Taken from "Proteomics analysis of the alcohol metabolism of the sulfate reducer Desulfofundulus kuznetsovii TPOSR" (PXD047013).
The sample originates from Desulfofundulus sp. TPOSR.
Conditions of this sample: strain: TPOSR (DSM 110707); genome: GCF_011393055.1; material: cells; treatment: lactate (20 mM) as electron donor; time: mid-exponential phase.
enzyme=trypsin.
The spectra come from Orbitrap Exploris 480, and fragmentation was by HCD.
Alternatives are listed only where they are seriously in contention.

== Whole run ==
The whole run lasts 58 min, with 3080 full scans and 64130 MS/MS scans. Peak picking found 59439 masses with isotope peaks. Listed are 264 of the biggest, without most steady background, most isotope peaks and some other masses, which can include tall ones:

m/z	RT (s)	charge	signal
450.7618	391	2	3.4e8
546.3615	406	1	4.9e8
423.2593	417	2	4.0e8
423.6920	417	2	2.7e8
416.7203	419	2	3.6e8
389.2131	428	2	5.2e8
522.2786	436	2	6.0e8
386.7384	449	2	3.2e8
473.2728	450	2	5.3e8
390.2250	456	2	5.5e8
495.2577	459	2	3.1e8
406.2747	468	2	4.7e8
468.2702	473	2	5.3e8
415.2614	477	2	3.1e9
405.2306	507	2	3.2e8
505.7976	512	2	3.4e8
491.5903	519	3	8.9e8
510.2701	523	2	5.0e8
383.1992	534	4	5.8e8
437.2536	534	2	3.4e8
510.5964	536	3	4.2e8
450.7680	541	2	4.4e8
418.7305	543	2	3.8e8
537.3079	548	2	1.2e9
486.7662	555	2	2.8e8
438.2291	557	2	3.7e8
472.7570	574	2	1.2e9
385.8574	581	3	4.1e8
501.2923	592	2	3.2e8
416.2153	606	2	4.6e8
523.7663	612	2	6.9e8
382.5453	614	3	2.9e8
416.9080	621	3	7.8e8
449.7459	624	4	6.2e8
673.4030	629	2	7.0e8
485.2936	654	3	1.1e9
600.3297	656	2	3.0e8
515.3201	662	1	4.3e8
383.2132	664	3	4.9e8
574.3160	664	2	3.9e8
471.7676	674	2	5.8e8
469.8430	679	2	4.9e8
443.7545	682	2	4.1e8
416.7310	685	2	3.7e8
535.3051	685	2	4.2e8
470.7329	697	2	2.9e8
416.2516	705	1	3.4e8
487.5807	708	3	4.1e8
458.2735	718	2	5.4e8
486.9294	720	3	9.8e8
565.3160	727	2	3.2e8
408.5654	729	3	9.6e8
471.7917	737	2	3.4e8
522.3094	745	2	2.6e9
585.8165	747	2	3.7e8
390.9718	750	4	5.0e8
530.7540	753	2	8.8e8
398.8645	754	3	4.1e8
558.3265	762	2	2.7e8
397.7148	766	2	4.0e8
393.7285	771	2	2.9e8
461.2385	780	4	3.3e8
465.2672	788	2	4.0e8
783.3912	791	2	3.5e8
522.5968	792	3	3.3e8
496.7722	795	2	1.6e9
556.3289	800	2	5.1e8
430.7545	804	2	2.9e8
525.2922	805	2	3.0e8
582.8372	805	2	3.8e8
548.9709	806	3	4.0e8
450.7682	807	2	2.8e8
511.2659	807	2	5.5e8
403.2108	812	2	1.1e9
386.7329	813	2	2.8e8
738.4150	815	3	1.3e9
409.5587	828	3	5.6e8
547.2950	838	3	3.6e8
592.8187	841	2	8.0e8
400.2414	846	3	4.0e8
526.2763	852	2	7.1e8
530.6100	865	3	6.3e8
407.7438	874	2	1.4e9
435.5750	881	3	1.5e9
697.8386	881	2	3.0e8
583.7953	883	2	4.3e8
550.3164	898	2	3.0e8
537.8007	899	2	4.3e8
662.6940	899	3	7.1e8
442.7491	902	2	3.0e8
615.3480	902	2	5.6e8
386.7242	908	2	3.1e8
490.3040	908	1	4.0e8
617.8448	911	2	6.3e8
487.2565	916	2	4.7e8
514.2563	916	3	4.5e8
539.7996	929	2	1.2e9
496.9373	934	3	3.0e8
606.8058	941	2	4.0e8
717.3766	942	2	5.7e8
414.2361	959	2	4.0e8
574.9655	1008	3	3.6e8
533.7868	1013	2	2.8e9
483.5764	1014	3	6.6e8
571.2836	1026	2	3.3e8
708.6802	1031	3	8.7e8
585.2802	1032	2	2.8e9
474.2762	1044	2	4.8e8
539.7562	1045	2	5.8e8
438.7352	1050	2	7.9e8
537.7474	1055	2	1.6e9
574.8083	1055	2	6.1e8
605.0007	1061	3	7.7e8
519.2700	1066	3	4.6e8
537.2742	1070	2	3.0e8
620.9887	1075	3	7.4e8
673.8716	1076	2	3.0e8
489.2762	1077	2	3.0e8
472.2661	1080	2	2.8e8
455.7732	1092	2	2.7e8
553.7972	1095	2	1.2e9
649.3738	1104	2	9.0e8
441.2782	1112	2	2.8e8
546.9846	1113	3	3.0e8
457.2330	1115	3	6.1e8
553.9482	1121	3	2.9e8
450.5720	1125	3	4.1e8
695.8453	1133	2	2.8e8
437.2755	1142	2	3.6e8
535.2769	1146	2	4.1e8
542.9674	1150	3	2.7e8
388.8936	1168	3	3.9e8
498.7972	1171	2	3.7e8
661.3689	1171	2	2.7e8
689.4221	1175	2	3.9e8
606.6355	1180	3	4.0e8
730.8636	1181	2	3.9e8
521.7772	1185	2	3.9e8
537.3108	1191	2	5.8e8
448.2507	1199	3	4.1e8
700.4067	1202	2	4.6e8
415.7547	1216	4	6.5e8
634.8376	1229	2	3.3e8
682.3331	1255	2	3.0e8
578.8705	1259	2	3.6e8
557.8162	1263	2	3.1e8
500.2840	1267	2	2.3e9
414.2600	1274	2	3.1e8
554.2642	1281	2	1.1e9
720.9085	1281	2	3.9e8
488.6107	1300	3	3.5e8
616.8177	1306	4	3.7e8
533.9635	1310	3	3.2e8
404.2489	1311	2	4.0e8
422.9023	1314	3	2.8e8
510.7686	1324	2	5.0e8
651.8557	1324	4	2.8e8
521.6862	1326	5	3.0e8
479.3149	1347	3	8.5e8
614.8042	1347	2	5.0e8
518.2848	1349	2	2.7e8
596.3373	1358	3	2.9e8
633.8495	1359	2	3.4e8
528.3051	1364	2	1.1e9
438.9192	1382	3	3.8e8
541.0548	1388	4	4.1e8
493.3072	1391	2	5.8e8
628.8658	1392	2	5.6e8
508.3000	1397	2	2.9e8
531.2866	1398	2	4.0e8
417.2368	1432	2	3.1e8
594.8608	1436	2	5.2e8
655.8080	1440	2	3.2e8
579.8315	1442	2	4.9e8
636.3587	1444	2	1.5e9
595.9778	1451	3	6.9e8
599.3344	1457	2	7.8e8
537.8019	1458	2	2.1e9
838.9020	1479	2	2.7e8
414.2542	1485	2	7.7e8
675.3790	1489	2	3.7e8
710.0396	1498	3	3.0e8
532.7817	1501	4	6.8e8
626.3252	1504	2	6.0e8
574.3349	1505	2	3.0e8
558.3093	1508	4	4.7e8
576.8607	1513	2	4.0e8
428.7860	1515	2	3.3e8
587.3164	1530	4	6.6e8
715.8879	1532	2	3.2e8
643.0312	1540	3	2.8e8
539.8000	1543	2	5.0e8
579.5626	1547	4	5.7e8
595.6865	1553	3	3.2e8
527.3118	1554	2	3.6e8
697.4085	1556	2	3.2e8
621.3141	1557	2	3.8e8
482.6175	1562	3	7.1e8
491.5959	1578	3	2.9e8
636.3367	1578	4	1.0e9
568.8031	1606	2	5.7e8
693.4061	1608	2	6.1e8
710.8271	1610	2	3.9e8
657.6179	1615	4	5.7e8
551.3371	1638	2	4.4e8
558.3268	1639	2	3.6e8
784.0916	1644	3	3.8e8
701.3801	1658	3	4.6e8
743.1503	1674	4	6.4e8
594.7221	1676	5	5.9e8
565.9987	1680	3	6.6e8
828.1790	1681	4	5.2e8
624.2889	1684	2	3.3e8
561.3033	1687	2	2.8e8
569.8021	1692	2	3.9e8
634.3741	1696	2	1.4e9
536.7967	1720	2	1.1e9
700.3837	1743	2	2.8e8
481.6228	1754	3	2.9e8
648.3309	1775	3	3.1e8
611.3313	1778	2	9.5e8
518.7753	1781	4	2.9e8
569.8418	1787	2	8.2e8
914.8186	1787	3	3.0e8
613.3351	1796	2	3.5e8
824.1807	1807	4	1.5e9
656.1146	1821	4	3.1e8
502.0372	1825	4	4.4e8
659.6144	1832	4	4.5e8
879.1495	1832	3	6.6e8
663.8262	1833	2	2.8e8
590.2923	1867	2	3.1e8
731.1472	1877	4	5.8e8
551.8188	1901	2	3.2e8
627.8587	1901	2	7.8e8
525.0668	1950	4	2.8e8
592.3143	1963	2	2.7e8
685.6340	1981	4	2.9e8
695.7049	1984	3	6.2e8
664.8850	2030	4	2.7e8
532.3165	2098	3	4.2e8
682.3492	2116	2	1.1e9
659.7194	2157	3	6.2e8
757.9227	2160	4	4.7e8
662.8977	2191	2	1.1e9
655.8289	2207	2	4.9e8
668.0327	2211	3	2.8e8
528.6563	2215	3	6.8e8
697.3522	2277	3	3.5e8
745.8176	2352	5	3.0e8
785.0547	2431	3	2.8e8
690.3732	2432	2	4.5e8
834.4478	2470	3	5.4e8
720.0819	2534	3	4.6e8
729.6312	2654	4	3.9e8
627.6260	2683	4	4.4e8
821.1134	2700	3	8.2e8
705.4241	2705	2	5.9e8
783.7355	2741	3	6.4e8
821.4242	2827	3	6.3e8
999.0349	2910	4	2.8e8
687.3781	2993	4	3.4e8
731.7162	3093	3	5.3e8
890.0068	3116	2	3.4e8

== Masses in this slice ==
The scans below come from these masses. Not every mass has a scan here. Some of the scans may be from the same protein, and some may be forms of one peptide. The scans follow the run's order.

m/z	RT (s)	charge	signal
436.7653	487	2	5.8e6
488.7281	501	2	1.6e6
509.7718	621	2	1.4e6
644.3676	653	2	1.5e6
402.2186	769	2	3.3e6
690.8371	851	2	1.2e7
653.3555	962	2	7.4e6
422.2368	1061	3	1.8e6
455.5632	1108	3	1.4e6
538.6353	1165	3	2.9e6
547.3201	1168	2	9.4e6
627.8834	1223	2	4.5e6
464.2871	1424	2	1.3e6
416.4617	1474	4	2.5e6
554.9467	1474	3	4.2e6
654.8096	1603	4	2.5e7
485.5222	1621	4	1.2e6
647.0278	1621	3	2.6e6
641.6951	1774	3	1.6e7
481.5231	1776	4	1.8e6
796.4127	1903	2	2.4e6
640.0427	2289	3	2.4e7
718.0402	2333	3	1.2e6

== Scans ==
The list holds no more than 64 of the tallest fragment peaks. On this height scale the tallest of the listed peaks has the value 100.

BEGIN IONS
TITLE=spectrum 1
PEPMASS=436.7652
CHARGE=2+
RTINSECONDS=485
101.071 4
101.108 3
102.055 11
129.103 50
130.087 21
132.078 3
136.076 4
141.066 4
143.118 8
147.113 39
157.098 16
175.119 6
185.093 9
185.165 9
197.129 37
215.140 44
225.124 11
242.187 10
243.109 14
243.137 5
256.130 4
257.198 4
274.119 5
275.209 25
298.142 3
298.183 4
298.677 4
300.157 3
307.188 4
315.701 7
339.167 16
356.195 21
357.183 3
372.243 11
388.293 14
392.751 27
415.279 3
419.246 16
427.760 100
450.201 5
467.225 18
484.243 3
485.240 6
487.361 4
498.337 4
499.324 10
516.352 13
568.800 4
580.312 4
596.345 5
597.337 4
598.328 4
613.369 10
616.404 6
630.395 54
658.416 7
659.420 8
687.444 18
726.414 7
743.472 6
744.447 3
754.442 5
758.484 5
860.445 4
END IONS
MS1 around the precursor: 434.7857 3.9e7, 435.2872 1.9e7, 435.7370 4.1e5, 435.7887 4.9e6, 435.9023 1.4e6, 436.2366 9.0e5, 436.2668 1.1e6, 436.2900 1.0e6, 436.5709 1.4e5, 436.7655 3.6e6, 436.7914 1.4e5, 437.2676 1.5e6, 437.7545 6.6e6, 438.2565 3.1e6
Ions assigned:
101.071	imm. Q
101.108	imm. K
102.055	a(1)
129.103	y(1)-H2O
130.087	y(1)-NH3
147.113	y(1)
215.140	a(2)
225.124	b(2)-H2O
242.187	int LK
243.109	int NQ
243.137	b(2)
257.198	y(2)-H2O
275.209	y(2)
307.188	y(5)-NH3++
315.701	y(5)++
339.167	b(3)-H2O
356.195	int LNQ
357.183	b(3)
372.243	y(6)++
388.293	y(3)
427.760	precursor-H2O++
467.225	b(4)-H2O
485.240	b(4)
499.324	y(4)-NH3
516.352	y(4)
580.312	b(5)-H2O
598.328	b(5)
613.369	y(5)-NH3
630.395	y(5)
726.414	b(6)
743.472	y(6)
Interpretation: ELNQLKK
Confidence: 99%
From: Helicase conserved C-terminal domain-containing protein (SAMN02745219_00270, A0A1M6B0Z4, Desulfofundulus thermosubterraneus)

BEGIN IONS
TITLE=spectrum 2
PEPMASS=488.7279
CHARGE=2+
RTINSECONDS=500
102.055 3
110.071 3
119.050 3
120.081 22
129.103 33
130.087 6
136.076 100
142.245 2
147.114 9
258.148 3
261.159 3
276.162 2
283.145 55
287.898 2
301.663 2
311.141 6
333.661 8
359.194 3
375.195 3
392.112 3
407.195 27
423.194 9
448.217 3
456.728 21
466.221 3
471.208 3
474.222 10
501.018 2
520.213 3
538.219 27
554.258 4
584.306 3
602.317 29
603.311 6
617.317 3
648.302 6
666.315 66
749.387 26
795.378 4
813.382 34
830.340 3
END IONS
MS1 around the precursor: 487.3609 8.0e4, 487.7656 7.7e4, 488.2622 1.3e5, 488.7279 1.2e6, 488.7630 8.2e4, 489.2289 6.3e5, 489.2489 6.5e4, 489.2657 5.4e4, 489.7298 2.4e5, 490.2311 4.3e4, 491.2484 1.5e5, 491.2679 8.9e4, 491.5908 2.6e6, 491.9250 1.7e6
Ions assigned:
102.055	imm. E
120.081	imm. F
129.103	y(1)-H2O
130.087	y(1)-NH3
136.076	imm. Y
147.114	y(1)
258.148	y(2)-H2O
283.145	a(2)
301.663	y(5)-CH4SO++
311.141	b(2)
333.661	y(5)++
359.194	y(3)-CH4SO
375.195	y(6)-CH4SO++
392.112	int DM[Oxidation]E
407.195	y(6)++
423.194	y(3)
456.728	precursor-CH4SO++
474.222	y(4)-CH4SO
520.213	y(4)-H2O
538.219	y(4)
554.258	b(4)
602.317	y(5)-CH4SO
648.302	y(5)-H2O
666.315	y(5)
749.387	y(6)-CH4SO
795.378	y(6)-H2O
813.382	y(6)
830.340	b(6)
Interpretation: YFKDM[Oxidation]EK
Confidence: 99%
From: Dissimilatory sulfite reductase D (DsrD) (SAMN02745219_00874, A0A1M6DA61, Desulfofundulus thermosubterraneus)

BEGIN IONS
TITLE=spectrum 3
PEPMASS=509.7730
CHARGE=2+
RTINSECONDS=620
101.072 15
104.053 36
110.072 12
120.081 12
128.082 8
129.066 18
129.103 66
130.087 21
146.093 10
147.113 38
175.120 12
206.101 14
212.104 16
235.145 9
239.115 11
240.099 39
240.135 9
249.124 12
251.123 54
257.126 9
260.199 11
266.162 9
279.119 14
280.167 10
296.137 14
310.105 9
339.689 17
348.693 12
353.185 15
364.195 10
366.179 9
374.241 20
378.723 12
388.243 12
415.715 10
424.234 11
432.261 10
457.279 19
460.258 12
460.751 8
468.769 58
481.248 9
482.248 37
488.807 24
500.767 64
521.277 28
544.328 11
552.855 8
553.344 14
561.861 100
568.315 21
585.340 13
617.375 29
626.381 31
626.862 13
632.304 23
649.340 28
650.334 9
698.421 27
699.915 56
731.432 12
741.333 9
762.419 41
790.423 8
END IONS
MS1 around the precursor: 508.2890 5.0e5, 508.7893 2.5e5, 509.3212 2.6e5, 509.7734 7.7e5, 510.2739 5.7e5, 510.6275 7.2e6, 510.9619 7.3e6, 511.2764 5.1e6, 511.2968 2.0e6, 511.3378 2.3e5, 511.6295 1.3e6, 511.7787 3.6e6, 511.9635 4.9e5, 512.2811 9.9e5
Ions assigned:
101.072	a(1)
104.053	imm. M
129.103	y(1)-H2O
130.087	y(1)-NH3
147.113	y(1)
239.115	b(2)-H2O
240.099	b(2)-NH3
257.126	b(2)
260.199	y(2)
353.185	b(3)-NH3
374.241	y(4)
457.279	y(5)-CH4SO
481.248	b(4)-NH3
500.767	precursor-H2O++
521.277	y(5)
585.340	y(6)-CH4SO
632.304	y(6)-NH3
649.340	y(6)
698.421	y(7)-CH4SO
741.333	b(7)-H2O
762.419	y(7)
Interpretation: QQLQM[Oxidation]GGIK
Confidence: 99%
From: Protein RecA (recA, A0A1M6B8S5, Desulfofundulus thermosubterraneus)

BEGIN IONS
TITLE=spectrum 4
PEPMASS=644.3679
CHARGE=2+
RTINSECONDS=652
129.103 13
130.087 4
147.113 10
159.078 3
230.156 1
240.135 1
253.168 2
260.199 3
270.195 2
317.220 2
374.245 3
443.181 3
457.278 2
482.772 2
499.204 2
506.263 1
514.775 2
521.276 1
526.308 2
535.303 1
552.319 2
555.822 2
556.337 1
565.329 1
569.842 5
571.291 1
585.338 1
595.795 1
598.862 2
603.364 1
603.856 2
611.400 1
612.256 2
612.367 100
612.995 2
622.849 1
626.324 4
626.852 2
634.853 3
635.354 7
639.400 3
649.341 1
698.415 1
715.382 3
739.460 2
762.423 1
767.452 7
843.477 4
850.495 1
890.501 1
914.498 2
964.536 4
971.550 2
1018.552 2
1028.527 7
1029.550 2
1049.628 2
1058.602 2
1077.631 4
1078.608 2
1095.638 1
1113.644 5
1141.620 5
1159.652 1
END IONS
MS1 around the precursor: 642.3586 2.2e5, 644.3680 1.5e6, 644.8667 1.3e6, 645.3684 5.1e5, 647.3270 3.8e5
Relative to scan 3, this peptide measures about 269.19 Da heavier. Shared peaks include scan 3's y(1), y(2), y(4), y(5), y(6) and y(7). Moved by the same mass: scan 3's b(2) to 526.308 (b(4) here).
Ions assigned:
129.103	y(1)-H2O
130.087	y(1)-NH3
147.113	y(1)
253.168	b(2)-NH3
260.199	y(2)
270.195	b(2)
317.220	y(3)
374.245	y(4)
457.278	y(5)-CH4SO
506.263	b(9)-NH3++
514.775	b(9)++
521.276	y(5)
526.308	b(4)
585.338	y(6)-CH4SO
611.400	a(5)
612.367	precursor-CH4SO++
635.354	precursor-H2O++
639.400	b(5)
649.341	y(6)
739.460	a(6)
762.423	y(7)
767.452	b(6)
850.495	b(7)-CH4SO
890.501	y(8)
914.498	b(7)
964.536	b(9)-CH4SO
1018.552	y(9)
1028.527	b(9)
1077.631	b(10)-CH4SO
1141.620	b(10)
Interpretation: IRQQLQM[Oxidation]GGIK
Confidence: 99%
From: Protein RecA (recA, A0A1M6B8S5, Desulfofundulus thermosubterraneus)

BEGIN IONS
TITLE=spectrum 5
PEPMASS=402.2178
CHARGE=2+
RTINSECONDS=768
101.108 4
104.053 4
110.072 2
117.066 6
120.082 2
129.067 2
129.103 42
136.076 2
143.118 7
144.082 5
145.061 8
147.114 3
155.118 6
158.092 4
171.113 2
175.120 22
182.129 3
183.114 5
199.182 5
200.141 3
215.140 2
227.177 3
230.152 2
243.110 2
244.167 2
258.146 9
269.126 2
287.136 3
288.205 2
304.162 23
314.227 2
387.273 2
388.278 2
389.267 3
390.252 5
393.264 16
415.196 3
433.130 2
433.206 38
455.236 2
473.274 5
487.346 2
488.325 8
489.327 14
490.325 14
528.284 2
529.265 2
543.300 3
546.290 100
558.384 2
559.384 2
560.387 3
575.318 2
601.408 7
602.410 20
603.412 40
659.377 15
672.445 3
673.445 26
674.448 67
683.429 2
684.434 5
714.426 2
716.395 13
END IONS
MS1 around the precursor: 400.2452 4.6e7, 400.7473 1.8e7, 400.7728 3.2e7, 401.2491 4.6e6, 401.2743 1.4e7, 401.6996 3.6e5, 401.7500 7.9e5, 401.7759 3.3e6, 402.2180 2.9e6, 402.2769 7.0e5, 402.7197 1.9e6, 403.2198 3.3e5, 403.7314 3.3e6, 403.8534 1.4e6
Ions assigned:
117.066	a(2)
143.118	int GI-CO
145.061	b(2)
158.092	y(1)-NH3
171.113	int GI
175.120	y(1)
199.182	int II-CO
227.177	int II
230.152	a(3)
258.146	b(3)
287.136	y(2)-NH3
304.162	y(2)
415.196	y(3)-H2O
433.206	y(3)
528.284	y(4)-H2O
529.265	y(4)-NH3
546.290	y(4)
659.377	y(5)
716.395	y(6)
Interpretation: SGIIEER
Confidence: 99%
From: Chorismate dehydratase (mqnA, A0A1M6J657, Desulfofundulus thermosubterraneus)

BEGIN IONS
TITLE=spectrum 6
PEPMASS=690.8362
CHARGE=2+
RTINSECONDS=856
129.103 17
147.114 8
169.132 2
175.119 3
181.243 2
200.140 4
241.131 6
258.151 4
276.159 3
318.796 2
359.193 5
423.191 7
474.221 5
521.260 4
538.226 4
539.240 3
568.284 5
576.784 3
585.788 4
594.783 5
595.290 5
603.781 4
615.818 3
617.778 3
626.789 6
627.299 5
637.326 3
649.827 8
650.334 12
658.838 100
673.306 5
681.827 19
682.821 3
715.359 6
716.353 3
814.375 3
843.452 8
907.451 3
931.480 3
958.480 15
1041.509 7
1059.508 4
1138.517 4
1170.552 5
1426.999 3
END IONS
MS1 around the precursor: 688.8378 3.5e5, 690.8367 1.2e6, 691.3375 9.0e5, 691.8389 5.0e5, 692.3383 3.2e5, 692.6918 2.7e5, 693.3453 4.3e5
Against scan 2, this peptide measures about 404.22 Da heavier. Recurring here: scan 2's y(1), y(3) and y(4). Shifted by that mass: that scan's b(2) to 715.359 (b(5) here), b(4) to 958.480 (b(7) here).
Ions assigned:
129.103	y(1)-H2O
147.114	y(1)
241.131	b(2)-NH3
258.151	b(2)
276.159	y(2)
359.193	y(3)-CH4SO
423.191	y(3)
474.221	y(4)-CH4SO
538.226	y(4)
568.284	b(4)
617.778	b(9)++
658.838	precursor-CH4SO++
681.827	precursor-H2O++
715.359	b(5)
843.452	b(6)
958.480	b(7)
1170.552	b(9)-CH4SO
Interpretation: TRFYFKDM[Oxidation]EK
Confidence: 99%
From: Dissimilatory sulfite reductase D (DsrD) (SAMN02745219_00874, A0A1M6DA61, Desulfofundulus thermosubterraneus)

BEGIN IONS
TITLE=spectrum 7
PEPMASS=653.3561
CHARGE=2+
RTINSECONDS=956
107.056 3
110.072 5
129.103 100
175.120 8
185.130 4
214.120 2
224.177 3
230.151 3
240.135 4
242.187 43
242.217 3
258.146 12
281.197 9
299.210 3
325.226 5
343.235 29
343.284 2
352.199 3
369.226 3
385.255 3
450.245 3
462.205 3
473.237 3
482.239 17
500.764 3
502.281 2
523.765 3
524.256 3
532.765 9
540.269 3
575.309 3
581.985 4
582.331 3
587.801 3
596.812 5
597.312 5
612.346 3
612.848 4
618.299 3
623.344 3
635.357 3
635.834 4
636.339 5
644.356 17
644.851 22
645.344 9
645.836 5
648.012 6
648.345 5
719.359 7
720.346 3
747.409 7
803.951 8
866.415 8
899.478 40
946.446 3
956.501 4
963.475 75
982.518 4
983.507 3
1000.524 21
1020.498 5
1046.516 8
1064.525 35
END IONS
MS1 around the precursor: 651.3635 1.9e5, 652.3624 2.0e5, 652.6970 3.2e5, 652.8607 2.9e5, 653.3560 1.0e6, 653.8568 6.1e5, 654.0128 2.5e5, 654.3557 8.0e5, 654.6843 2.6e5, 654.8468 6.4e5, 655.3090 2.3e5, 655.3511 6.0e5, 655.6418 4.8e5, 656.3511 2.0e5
Ions assigned: -
Interpretation: unassigned

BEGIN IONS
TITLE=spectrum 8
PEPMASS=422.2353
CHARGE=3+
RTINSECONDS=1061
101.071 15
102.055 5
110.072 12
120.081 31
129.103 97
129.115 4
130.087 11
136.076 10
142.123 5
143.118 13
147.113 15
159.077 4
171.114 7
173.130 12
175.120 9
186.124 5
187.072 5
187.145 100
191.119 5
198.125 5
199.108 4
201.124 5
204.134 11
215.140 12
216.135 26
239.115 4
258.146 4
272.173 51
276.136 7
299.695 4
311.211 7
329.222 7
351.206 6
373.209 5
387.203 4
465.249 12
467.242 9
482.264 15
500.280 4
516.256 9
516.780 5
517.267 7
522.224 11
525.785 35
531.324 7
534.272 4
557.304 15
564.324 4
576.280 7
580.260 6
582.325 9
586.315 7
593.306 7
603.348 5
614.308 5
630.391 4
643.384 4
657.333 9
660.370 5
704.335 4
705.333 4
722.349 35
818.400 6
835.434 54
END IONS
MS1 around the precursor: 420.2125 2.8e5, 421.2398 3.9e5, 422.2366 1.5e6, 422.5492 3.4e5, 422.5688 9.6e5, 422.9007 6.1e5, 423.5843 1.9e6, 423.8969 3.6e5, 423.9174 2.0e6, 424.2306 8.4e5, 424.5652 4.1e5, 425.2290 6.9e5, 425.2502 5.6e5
Ions assigned:
101.071	imm. Q
102.055	imm. E
120.081	imm. F
129.103	y(1)-H2O
130.087	y(1)-NH3
147.113	y(1)
173.130	int LS-CO
186.124	y(2)-H2O
187.145	a(2)
198.125	int SK-H2O
201.124	int LS
204.134	y(2)
215.140	b(2)
216.135	int SK
311.211	int LSK-H2O
329.222	int LSK
351.206	y(3)
465.249	y(4)
482.264	y(8)++
516.780	y(9)-H2O++
517.267	y(9)-NH3++
525.785	y(9)++
576.280	y(5)-NH3
582.325	y(10)++
593.306	y(5)
704.335	y(6)-H2O
722.349	y(6)
818.400	y(7)-NH3
835.434	y(7)
Interpretation: TLSKIEQNFGK
Confidence: 99%
From: Protein RecA (recA, A0A1M6B8S5, Desulfofundulus thermosubterraneus)

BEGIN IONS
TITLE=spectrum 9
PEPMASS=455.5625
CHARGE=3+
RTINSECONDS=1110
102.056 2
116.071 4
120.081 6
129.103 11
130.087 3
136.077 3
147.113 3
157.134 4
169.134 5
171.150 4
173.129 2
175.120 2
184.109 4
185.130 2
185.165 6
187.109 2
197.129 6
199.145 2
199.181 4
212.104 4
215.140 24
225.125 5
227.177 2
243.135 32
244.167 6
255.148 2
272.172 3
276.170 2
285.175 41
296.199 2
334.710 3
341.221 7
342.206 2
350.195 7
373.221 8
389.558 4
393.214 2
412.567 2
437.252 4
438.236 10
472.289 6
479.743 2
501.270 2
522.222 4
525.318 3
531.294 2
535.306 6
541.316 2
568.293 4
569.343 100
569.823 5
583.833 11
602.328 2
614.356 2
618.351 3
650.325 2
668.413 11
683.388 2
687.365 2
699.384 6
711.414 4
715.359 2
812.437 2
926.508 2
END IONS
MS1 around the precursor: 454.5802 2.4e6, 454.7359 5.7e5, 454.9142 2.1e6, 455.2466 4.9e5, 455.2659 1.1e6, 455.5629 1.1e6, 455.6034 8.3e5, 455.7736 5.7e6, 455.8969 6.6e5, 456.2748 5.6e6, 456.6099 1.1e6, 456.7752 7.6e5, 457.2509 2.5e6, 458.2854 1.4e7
Relative to scan 6, the neutral mass is about 15.99 Da lighter. Recurring here: that scan's b(4), b(5) and y(1). Moved by the same mass: that scan's y(4) to 522.222.
Ions assigned:
102.056	imm. E
120.081	imm. F
129.103	y(1)-H2O
130.087	y(1)-NH3
136.077	imm. Y
147.113	y(1)
479.743	b(7)++
522.222	y(4)
568.293	b(4)
650.325	y(5)
687.365	a(5)
715.359	b(5)
Interpretation: TRFYFKDMEK
Confidence: 90%
From: Dissimilatory sulfite reductase D (DsrD) (SAMN02745219_00874, A0A1M6DA61, Desulfofundulus thermosubterraneus)

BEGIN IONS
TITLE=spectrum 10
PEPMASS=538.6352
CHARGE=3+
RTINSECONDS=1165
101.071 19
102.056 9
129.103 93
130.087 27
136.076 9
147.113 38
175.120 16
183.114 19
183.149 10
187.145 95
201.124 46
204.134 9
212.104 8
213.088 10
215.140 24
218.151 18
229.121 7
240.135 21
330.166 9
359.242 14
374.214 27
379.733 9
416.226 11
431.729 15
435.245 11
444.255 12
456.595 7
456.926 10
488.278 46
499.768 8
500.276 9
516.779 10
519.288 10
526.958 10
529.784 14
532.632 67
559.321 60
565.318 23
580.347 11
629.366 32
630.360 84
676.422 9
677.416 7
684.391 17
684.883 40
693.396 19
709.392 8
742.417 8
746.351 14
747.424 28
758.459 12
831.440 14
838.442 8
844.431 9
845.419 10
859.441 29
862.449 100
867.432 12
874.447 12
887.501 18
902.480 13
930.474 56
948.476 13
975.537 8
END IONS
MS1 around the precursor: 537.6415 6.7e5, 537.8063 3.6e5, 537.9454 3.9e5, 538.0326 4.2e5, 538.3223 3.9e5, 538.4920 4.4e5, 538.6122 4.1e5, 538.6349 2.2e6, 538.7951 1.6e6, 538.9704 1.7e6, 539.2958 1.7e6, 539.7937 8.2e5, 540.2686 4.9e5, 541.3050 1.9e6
Ions assigned:
101.071	imm. Q
102.056	a(1)
175.120	y(1)
201.124	a(2)
229.121	b(2)
359.242	y(3)
379.733	y(7)++
435.245	y(8)-H2O++
444.255	y(8)++
499.768	y(9)-H2O++
500.276	int KLEE
519.288	b(9)-H2O++
532.632	precursor-H2O+++
559.321	y(5)
565.318	y(10)++
580.347	b(5)-H2O
629.366	y(11)++
630.360	y(6)
684.391	y(12)-H2O++
684.883	b(12)++
693.396	y(12)++
709.392	b(6)-H2O
758.459	y(7)
838.442	b(7)-H2O
887.501	y(8)
Interpretation: EVQKLEEKAAELAR
Confidence: 99%
From: Helicase conserved C-terminal domain-containing protein (SAMN02745219_00270, A0A1M6B0Z4, Desulfofundulus thermosubterraneus)
Probable second peptide in the scan: TLDMRELAK [z=2] - y(1) 147.113, b(2) 215.140, y(2) 218.151, b(3) 330.166, b(6) 746.351, y(6) 747.424, b(7) 859.441, y(7) 862.449, b(8) 930.474, y(8) 975.537

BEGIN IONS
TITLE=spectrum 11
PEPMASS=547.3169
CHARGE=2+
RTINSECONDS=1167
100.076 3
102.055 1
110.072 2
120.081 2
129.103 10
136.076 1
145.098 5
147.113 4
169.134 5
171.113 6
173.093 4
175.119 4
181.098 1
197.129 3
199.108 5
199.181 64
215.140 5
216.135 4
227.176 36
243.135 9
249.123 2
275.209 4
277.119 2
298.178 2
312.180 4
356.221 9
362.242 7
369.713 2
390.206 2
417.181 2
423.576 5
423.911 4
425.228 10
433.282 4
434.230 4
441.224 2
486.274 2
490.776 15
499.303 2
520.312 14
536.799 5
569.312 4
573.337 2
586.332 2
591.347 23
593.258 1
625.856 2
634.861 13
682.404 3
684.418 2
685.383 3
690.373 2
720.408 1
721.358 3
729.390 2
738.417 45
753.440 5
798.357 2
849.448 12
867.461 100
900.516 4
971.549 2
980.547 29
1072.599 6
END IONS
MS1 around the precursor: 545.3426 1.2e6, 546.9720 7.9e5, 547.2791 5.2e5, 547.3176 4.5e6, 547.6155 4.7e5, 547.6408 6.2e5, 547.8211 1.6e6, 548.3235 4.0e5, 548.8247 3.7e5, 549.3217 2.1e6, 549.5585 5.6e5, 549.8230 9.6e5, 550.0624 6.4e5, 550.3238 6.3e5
Ions assigned:
102.055	imm. E
120.081	imm. F
129.103	y(1)-H2O
147.113	y(1)
199.181	a(2)
215.140	int LE-CO
216.135	int SK
227.176	b(2)
243.135	int LE
249.123	int EF-CO
275.209	y(2)
277.119	int EF
356.221	b(3)
362.242	y(3)
369.713	y(7)++
390.206	int LEF
425.228	y(8)-H2O++
433.282	y(4)
434.230	y(8)++
490.776	y(9)++
520.312	y(5)
573.337	y(6)-H2O
591.347	y(6)
720.408	y(7)-H2O
738.417	y(7)
849.448	y(8)-H2O
867.461	y(8)
980.547	y(9)
Interpretation: ILEFASASKK
Confidence: 99%
From: Dissimilatory sulfite reductase D (DsrD) (SAMN02745219_00874, A0A1M6DA61, Desulfofundulus thermosubterraneus)

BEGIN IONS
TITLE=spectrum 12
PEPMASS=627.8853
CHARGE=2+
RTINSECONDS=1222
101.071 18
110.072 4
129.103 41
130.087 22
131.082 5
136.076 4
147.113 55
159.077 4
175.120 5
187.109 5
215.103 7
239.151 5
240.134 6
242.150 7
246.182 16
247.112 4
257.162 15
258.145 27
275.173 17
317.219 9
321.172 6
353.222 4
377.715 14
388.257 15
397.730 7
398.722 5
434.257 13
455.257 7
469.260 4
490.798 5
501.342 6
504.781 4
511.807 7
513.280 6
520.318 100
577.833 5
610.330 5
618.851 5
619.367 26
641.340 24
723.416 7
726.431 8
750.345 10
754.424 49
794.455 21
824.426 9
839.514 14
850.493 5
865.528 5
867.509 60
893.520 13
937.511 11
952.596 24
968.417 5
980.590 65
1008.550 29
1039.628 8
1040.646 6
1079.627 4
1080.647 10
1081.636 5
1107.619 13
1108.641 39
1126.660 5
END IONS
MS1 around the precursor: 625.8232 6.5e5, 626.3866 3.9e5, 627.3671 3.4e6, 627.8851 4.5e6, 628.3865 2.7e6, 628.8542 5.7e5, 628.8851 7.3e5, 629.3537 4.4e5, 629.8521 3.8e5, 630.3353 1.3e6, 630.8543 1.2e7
Ions assigned:
101.071	imm. Q
129.103	y(1)-H2O
130.087	y(1)-NH3
147.113	y(1)
242.150	int QL
257.162	y(2)-H2O
258.145	y(2)-NH3
275.173	y(2)
321.172	b(5)++
377.715	b(6)++
388.257	y(3)
434.257	b(7)++
490.798	b(8)++
501.342	y(4)
513.280	b(4)
619.367	precursor-NH3++
641.340	b(5)
726.431	a(6)
754.424	b(6)
839.514	a(7)
867.509	b(7)
952.596	y(8)-H2O
980.590	b(8)
1080.647	y(9)-H2O
1081.636	y(9)-NH3
1108.641	b(9)
Interpretation: RQEVQLILQK
Confidence: 99%
From: Helicase conserved C-terminal domain-containing protein (SAMN02745219_00270, A0A1M6B0Z4, Desulfofundulus thermosubterraneus)

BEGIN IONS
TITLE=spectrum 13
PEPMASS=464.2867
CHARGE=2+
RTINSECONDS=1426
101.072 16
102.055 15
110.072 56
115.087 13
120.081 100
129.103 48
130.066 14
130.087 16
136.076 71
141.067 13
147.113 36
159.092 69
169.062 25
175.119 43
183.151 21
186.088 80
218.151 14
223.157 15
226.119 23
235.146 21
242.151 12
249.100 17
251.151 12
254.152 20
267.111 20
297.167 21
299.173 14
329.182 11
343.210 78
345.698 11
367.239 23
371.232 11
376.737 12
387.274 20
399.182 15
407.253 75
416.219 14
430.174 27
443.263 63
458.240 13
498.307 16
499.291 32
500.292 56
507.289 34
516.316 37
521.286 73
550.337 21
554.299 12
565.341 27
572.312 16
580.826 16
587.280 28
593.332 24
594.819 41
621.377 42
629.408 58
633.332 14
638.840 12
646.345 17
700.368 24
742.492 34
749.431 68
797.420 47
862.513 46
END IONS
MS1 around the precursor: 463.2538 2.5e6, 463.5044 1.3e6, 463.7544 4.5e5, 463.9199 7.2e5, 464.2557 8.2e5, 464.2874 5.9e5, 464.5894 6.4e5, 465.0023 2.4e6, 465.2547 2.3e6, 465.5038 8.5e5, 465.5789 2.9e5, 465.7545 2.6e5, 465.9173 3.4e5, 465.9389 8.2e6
Ions assigned:
101.072	imm. Q
129.103	y(1)-H2O
130.087	y(1)-NH3
147.113	y(1)
169.062	b(2)-NH3
186.088	b(2)
299.173	b(3)
371.232	y(3)-NH3
498.307	y(4)-H2O
499.291	y(4)-NH3
516.316	y(4)
742.492	y(6)
Interpretation: ANLLQQIK
Confidence: 60%
From: serine-type D-Ala-D-Ala carboxypeptidase (SAMN02745219_01975, A0A1M6HDE1, Desulfofundulus thermosubterraneus), if the peptide is right

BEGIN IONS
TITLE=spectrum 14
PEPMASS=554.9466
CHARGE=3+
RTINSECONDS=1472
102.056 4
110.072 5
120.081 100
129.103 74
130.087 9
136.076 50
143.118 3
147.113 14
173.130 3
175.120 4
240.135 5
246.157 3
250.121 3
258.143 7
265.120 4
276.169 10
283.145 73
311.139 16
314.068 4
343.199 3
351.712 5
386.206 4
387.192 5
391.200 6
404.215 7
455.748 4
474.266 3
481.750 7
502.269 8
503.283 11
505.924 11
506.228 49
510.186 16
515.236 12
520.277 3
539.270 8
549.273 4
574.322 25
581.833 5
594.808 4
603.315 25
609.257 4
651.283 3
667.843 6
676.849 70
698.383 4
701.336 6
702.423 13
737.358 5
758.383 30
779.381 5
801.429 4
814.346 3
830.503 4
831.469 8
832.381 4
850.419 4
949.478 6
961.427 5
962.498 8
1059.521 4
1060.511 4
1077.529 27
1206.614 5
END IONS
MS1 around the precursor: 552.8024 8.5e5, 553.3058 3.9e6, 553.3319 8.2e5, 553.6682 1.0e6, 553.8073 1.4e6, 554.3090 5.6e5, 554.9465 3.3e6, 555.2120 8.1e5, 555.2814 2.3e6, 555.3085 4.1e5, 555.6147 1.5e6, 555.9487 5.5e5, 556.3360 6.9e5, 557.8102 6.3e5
Ions assigned:
102.056	imm. E
120.081	imm. F
129.103	y(1)-H2O
130.087	y(1)-NH3
136.076	imm. Y
147.113	y(1)
258.143	y(2)-H2O
276.169	int FK
283.145	a(2)
311.139	b(2)
343.199	y(6)-NH3++
351.712	y(6)++
386.206	y(3)-H2O
387.192	y(3)-NH3
391.200	int FKD
404.215	y(3)
481.750	y(8)++
503.283	y(4)
505.924	y(12)+++
539.270	y(9)++
549.273	precursor-NH3+++
574.322	y(5)
594.808	y(10)-NH3++
603.315	y(10)++
667.843	y(11)-H2O++
676.849	y(11)++
701.336	b(5)
702.423	y(6)
758.383	y(12)++
814.346	b(6)-H2O
831.469	y(7)
832.381	b(6)
961.427	b(7)
962.498	y(8)
1059.521	y(9)-H2O
1060.511	y(9)-NH3
1077.529	y(9)
Interpretation: FYFKDMEKAVQEK
Confidence: 99%
From: Dissimilatory sulfite reductase D (DsrD) (SAMN02745219_00874, A0A1M6DA61, Desulfofundulus thermosubterraneus)

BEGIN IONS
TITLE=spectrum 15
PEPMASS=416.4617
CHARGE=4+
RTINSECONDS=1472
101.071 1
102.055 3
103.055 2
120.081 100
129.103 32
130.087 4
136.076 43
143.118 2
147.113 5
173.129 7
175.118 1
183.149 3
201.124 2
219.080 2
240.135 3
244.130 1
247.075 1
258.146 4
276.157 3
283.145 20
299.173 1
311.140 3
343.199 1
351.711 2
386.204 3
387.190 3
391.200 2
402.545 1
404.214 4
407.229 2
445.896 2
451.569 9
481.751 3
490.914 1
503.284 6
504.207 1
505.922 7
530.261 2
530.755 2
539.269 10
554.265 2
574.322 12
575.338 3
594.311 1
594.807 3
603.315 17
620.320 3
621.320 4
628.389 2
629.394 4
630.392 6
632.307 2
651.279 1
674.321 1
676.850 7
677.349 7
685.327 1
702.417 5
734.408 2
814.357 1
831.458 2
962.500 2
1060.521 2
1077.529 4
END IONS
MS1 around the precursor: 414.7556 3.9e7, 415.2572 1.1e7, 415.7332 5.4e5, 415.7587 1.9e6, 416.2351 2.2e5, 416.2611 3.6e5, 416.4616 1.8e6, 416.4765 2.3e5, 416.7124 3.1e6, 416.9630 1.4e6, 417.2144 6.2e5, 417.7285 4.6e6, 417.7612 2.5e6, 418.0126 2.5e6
The same neutral mass as scan 14, at another charge and at about the same time. Shared peaks include scan 14's y(7), y(8), y(8)++, y(9), y(9)++, y(10)++, y(11)++ and y(12)+++.
Ions assigned:
101.071	imm. Q
102.055	imm. E
120.081	imm. F
129.103	y(1)-H2O
130.087	y(1)-NH3
136.076	imm. Y
147.113	y(1)
219.080	int DM-CO
244.130	int KD
247.075	int DM
258.146	y(2)-H2O
276.157	y(2)
283.145	a(2)
299.173	int AVQ
311.140	b(2)
343.199	y(6)-NH3++
351.711	y(6)++
386.204	y(3)-H2O
387.190	y(3)-NH3
391.200	int FKD
402.545	y(10)+++
404.214	y(3)
407.229	y(7)-H2O++
451.569	y(11)+++
481.751	y(8)++
503.284	y(4)
505.922	y(12)+++
530.261	y(9)-H2O++
530.755	y(9)-NH3++
539.269	y(9)++
554.265	int YFKD
574.322	y(5)
594.311	y(10)-H2O++
594.807	y(10)-NH3++
603.315	y(10)++
676.850	y(11)++
677.349	y(11)++ M+1
702.417	y(6)
814.357	b(6)-H2O
831.458	y(7)
962.500	y(8)
1077.529	y(9)
Interpretation: FYFKDMEKAVQEK
Confidence: 99%
From: Dissimilatory sulfite reductase D (DsrD) (SAMN02745219_00874, A0A1M6DA61, Desulfofundulus thermosubterraneus)

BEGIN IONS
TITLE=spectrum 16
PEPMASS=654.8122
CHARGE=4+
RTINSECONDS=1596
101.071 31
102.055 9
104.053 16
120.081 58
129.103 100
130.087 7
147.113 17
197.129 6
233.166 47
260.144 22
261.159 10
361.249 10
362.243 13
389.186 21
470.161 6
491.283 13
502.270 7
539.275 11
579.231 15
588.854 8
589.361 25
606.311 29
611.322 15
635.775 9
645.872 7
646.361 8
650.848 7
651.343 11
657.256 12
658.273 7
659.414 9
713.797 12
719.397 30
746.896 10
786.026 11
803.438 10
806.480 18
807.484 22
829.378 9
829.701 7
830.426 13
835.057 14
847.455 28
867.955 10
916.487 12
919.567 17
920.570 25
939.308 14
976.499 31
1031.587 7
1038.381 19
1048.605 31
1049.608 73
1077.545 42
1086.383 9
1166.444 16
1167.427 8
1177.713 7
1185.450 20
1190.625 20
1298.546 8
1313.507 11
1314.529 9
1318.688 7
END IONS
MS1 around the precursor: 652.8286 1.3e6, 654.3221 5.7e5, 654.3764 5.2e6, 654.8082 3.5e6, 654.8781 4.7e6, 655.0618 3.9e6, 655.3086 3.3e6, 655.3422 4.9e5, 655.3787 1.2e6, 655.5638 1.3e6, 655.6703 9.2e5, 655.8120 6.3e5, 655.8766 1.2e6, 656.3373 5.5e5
Ions assigned: -
Interpretation: not identified

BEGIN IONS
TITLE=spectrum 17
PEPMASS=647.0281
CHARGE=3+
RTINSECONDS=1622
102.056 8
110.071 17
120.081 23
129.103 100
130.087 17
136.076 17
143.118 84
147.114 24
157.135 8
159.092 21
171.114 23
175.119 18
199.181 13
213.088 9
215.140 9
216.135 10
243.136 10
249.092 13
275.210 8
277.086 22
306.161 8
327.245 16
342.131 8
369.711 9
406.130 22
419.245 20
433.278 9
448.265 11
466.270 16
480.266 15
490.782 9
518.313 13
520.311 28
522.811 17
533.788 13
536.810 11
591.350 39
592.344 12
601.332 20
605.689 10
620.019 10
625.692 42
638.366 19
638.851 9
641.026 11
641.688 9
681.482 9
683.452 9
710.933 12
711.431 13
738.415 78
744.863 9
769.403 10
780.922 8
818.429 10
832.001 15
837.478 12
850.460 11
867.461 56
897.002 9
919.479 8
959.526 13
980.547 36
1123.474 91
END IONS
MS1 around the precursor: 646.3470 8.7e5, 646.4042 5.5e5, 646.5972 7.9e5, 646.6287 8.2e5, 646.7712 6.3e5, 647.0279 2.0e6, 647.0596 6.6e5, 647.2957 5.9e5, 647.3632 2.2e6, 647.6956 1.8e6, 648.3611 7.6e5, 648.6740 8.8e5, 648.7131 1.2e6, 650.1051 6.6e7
Relative to scan 11, the neutral mass is about 845.44 Da heavier. The peaks in common include scan 11's y(4), y(5), y(6), y(7), y(7)++, y(8), y(9) and y(9)++.
Ions assigned:
102.056	imm. E
120.081	imm. F
129.103	y(1)-H2O
130.087	y(1)-NH3
147.114	y(1)
213.088	b(2)-CH4SO
215.140	int EI-CO
216.135	int SK
243.136	int EI
249.092	a(2)
275.210	y(2)
277.086	b(2)
342.131	b(3)-CH4SO
369.711	y(7)++
406.130	b(3)
433.278	y(4)
480.266	b(8)++
490.782	y(9)++
520.311	y(5)
536.810	b(9)++
591.350	y(6)
601.332	b(10)++
625.692	precursor-CH4SO+++
638.366	y(12)-NH3++
641.026	precursor-H2O+++
710.933	y(13)++
711.431	y(13)++ M+1
738.415	y(7)
832.001	y(15)++
867.461	y(8)
959.526	b(8)
980.547	y(9)
Interpretation: M[Oxidation]EEIKKAILEFASASKK
Confidence: 99%
From: Dissimilatory sulfite reductase D (DsrD) (SAMN02745219_00874, A0A1M6DA61, Desulfofundulus thermosubterraneus)

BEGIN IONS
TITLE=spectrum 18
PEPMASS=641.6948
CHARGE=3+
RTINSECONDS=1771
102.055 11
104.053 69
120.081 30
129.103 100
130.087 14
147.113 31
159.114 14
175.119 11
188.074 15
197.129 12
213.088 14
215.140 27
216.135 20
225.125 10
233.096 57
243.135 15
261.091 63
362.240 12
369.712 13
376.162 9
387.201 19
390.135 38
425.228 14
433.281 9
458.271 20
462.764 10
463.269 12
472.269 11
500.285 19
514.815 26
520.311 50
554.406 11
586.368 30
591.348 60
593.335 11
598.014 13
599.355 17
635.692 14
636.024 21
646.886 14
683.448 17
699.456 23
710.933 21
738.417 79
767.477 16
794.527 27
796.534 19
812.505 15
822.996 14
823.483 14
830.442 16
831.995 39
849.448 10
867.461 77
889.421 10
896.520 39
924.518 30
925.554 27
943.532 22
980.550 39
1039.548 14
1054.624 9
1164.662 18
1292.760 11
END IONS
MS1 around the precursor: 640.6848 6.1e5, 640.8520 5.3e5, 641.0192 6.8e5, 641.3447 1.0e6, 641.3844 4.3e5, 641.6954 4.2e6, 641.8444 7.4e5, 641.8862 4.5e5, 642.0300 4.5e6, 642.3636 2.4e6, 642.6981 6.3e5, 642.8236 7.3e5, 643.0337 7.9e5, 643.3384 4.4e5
Against scan 17, this peptide measures about 16.00 Da lighter. Shared peaks include that scan's y(5), y(6), y(7), y(7)++, y(8), y(9), y(13)++ and y(15)++. Shifted by that mass, divided by the ion's charge: that scan's b(2) to 261.091, b(3) to 390.135, b(8) to 943.532, b(8)++ to 472.269, b(10)++ to 593.335.
Ions assigned:
102.055	imm. E
104.053	imm. M
120.081	imm. F
129.103	y(1)-H2O
130.087	y(1)-NH3
147.113	y(1)
215.140	int EI-CO
216.135	int SK
225.125	int EI-H2O
233.096	a(2)
243.135	int EI
261.091	b(2)
362.240	y(3)
369.712	y(7)++
390.135	b(3)
425.228	y(8)-H2O++
433.281	y(4)
463.269	b(8)-H2O++
472.269	b(8)++
520.311	y(5)
591.348	y(6)
593.335	b(10)++
598.014	y(16)+++
635.692	precursor-H2O+++
636.024	precursor-NH3+++
646.886	y(12)++
710.933	y(13)++
738.417	y(7)
767.477	y(14)++
822.996	y(15)-H2O++
823.483	y(15)-NH3++
830.442	b(7)
831.995	y(15)++
849.448	y(8)-H2O
867.461	y(8)
896.520	y(16)++
943.532	b(8)
980.550	y(9)
1164.662	y(11)
1292.760	y(12)
Interpretation: MEEIKKAILEFASASKK
Confidence: 99%
From: Dissimilatory sulfite reductase D (DsrD) (SAMN02745219_00874, A0A1M6DA61, Desulfofundulus thermosubterraneus)

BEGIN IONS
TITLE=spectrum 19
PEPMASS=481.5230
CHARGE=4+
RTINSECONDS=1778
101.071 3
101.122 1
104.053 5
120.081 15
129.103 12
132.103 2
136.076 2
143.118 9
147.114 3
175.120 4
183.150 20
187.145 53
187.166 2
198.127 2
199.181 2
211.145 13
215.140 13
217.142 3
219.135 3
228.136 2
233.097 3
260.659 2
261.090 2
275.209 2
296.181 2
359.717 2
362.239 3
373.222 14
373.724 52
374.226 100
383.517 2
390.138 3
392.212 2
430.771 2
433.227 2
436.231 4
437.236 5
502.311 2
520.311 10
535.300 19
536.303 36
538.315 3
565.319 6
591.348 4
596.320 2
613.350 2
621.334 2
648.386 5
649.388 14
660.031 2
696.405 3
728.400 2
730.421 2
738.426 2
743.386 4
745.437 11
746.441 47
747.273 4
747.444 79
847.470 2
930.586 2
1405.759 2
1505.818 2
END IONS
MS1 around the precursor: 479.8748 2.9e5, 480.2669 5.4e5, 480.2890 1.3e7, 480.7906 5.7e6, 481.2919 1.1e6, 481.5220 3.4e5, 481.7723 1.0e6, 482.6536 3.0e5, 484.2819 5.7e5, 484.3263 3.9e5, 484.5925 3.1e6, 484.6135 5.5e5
The same neutral mass as scan 18, at another charge and at about the same time. Recurring here: that scan's b(2), b(3), y(1), y(3), y(5), y(6) and y(7).
Ions assigned:
104.053	imm. M
120.081	imm. F
129.103	y(1)-H2O
147.114	y(1)
217.142	y(4)++
233.097	a(2)
260.659	y(5)++
261.090	b(2)
275.209	y(2)
296.181	y(6)++
362.239	y(3)
390.138	b(3)
520.311	y(5)
538.315	y(10)-H2O++
591.348	y(6)
738.426	y(7)
Interpretation: MEEIKKAILEFASASKK
Confidence: 90%
From: Dissimilatory sulfite reductase D (DsrD) (SAMN02745219_00874, A0A1M6DA61, Desulfofundulus thermosubterraneus)

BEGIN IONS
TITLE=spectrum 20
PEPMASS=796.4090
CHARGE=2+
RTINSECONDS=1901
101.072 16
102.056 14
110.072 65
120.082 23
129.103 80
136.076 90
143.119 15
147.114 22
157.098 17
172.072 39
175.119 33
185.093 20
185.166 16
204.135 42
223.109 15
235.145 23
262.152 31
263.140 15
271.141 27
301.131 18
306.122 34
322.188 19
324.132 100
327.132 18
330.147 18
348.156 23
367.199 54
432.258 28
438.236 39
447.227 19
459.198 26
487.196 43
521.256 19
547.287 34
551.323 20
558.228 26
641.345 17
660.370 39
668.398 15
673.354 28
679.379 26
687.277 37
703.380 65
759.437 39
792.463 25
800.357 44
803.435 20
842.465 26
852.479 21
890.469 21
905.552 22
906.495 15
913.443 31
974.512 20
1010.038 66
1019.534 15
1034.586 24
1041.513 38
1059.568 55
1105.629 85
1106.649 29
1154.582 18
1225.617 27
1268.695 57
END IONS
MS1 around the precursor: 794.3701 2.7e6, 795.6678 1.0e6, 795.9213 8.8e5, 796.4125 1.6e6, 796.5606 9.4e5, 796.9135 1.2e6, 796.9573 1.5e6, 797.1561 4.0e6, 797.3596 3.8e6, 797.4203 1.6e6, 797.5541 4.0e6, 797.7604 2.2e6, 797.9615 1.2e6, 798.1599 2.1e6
Ions assigned:
101.072	imm. Q
102.056	imm. E
110.072	imm. H
129.103	y(1)-H2O
136.076	imm. Y
147.114	y(1)
204.135	y(2)
301.131	int HY
306.122	b(3)-H2O
324.132	b(3)
367.199	y(3)
438.236	y(4)
459.198	a(4)
487.196	b(4)
521.256	b(9)++
551.323	y(5)
558.228	b(5)
679.379	y(6)
687.277	b(6)
703.380	y(12)++
792.463	y(7)
800.357	b(7)
905.552	y(8)
913.443	b(8)
1034.586	y(9)
1041.513	b(9)
1105.629	y(10)
1154.582	b(10)
1225.617	b(11)
1268.695	y(11)
Interpretation: GEHYAELIQLAYGK
Confidence: 99%
From: Pimeloyl-ACP methyl ester carboxylesterase (SAMN02745219_00895, A0A1M6DFB6, Desulfofundulus thermosubterraneus)

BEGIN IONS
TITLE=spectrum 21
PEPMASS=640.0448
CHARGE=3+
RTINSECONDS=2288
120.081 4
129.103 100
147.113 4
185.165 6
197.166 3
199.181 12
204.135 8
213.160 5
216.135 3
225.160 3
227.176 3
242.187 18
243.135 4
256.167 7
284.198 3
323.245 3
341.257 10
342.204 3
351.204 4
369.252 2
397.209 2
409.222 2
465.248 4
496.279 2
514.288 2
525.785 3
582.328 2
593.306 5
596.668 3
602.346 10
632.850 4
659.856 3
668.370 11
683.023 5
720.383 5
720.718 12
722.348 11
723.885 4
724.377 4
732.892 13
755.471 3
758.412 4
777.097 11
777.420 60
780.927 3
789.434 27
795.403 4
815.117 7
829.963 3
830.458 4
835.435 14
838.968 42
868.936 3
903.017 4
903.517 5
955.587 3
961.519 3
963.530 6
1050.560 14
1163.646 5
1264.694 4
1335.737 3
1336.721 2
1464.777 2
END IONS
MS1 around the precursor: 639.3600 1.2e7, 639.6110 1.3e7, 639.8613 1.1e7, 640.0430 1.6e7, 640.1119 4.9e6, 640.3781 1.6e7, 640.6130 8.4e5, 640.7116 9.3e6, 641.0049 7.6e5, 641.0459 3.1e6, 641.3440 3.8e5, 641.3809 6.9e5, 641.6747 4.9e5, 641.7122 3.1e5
Relative to scan 8, the neutral mass is about 653.43 Da heavier. The peaks in common include that scan's y(2), y(3), y(4), y(5), y(6), y(7), y(9)++ and y(10)++.
Ions assigned:
120.081	imm. F
129.103	y(1)-H2O
147.113	y(1)
185.165	int VL-CO
204.135	y(2)
213.160	int VL
216.135	int SK
225.160	b(2)-NH3
242.187	b(2)
243.135	int LE
323.245	b(3)-H2O
341.257	b(3)
342.204	int VLE
351.204	y(3)
465.248	y(4)
525.785	y(9)++
582.328	y(10)++
593.306	y(5)
602.346	y(16)+++
632.850	y(11)++
659.856	y(12)-NH3++
668.370	y(12)++
722.348	y(6)
723.885	y(13)-H2O++
724.377	y(13)-NH3++
732.892	y(13)++
755.471	b(7)
780.927	y(14)-NH3++
789.434	y(14)++
829.963	y(15)-H2O++
830.458	y(15)-NH3++
835.435	y(7)
838.968	y(15)++
903.017	y(16)++
903.517	y(16)++ M+1
955.587	b(9)
963.530	y(8)
1050.560	y(9)
1163.646	y(10)
1264.694	y(11)
1335.737	y(12)
1464.777	y(13)
Interpretation: LKVLEATLSKIEQNFGK
Confidence: 90%
From: Protein RecA (recA, A0A1M6B8S5, Desulfofundulus thermosubterraneus)

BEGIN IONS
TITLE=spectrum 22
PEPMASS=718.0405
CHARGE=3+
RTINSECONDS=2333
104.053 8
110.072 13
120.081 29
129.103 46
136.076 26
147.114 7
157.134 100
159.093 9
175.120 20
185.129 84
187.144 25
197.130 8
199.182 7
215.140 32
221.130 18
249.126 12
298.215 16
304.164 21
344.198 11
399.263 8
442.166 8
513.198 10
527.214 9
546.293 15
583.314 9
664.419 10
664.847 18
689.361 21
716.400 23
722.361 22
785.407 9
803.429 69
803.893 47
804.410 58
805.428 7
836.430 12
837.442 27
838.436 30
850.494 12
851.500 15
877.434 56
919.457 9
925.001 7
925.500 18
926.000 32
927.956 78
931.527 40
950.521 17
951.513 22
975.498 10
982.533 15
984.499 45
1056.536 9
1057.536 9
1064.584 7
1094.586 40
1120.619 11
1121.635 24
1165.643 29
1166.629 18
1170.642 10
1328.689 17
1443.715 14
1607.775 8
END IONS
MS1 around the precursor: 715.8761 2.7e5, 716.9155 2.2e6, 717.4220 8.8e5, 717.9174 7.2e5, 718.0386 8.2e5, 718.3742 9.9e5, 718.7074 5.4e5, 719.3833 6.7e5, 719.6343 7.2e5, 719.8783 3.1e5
Relative to scan 5, the neutral mass is about 1348.68 Da heavier. Recurring here: scan 5's y(1), y(2), y(4) and y(6).
Ions assigned:
120.081	imm. F
136.076	imm. Y
157.134	a(2)
175.120	y(1)
185.129	b(2)
187.144	int LT-CO
197.130	int LT-H2O
215.140	int LT
221.130	int TF-CO
249.126	int TF
298.215	b(3)
304.164	y(2)
399.263	b(4)
442.166	int YDY
513.198	int YDYA
527.214	int TFYD
546.293	y(4)
583.314	y(10)++
664.847	y(11)++
716.400	y(6)
722.361	y(12)++
785.407	y(7)-H2O
803.429	y(7)
803.893	y(13)++
877.434	y(14)++
919.457	y(15)-NH3++
927.956	y(15)++
931.527	y(8)
975.498	y(16)-H2O++
984.499	y(16)++
1094.586	y(9)
1165.643	y(10)
1328.689	y(11)
1443.715	y(12)
Interpretation: ALLTFYDYAYKSGIIEER
Confidence: 99%
From: Chorismate dehydratase (mqnA, A0A1M6J657, Desulfofundulus thermosubterraneus)

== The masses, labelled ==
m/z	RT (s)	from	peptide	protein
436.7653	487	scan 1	ELNQLKK	Helicase conserved C-terminal domain-containing protein (A0A1M6B0Z4)
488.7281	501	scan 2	YFKDM[Oxidation]EK	Dissimilatory sulfite reductase D (DsrD) (A0A1M6DA61)
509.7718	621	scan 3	QQLQM[Oxidation]GGIK	recA
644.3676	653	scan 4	IRQQLQM[Oxidation]GGIK	recA
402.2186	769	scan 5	SGIIEER	mqnA
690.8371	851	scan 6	TRFYFKDM[Oxidation]EK	Dissimilatory sulfite reductase D (DsrD) (A0A1M6DA61)
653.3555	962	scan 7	unlabelled	-
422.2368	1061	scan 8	TLSKIEQNFGK	recA
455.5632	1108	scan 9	TRFYFKDMEK	Dissimilatory sulfite reductase D (DsrD) (A0A1M6DA61)
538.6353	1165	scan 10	EVQKLEEKAAELAR	Helicase conserved C-terminal domain-containing protein (A0A1M6B0Z4)
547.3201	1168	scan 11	ILEFASASKK	Dissimilatory sulfite reductase D (DsrD) (A0A1M6DA61)
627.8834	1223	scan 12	RQEVQLILQK	Helicase conserved C-terminal domain-containing protein (A0A1M6B0Z4)
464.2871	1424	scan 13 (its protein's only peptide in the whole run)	ANLLQQIK (uncertain)	serine-type D-Ala-D-Ala carboxypeptidase (A0A1M6HDE1), if the peptide is right (rests on one peptide)
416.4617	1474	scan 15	FYFKDMEKAVQEK	Dissimilatory sulfite reductase D (DsrD) (A0A1M6DA61)
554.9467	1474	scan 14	FYFKDMEKAVQEK	Dissimilatory sulfite reductase D (DsrD) (A0A1M6DA61)
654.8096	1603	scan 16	unlabelled	-
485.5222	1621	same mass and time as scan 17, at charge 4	M[Oxidation]EEIKKAILEFASASKK	Dissimilatory sulfite reductase D (DsrD) (A0A1M6DA61)
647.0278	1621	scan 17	M[Oxidation]EEIKKAILEFASASKK	Dissimilatory sulfite reductase D (DsrD) (A0A1M6DA61)
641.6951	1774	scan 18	MEEIKKAILEFASASKK	Dissimilatory sulfite reductase D (DsrD) (A0A1M6DA61)
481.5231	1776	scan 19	MEEIKKAILEFASASKK	Dissimilatory sulfite reductase D (DsrD) (A0A1M6DA61)
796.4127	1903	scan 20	GEHYAELIQLAYGK	Pimeloyl-ACP methyl ester carboxylesterase (A0A1M6DFB6)
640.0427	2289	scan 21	LKVLEATLSKIEQNFGK	recA
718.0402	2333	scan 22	ALLTFYDYAYKSGIIEER	mqnA

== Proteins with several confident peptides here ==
- Scans 1, 10 and 12: 3 peptides of Helicase conserved C-terminal domain-containing protein (SAMN02745219_00270, A0A1M6B0Z4, Desulfofundulus thermosubterraneus). These scans cover residues 237-250, 271-277 and 290-299 of its 518 residues.
- Scans 2, 6, 9, 11, 14, 15, 17, 18 and 19: 5 peptides of Dissimilatory sulfite reductase D (DsrD) (SAMN02745219_00874, A0A1M6DA61, Desulfofundulus thermosubterraneus). These scans cover residues 1-32 of its 78 residues.
- Scans 3, 4, 8 and 21: 4 peptides of Protein RecA (recA, A0A1M6B8S5, Desulfofundulus thermosubterraneus). These scans cover residues 21-37 and 337-347 of its 358 residues.
- Scans 5 and 22: 2 peptides of Chorismate dehydratase (mqnA, A0A1M6J657, Desulfofundulus thermosubterraneus). These scans cover residues 254-271 of its 284 residues.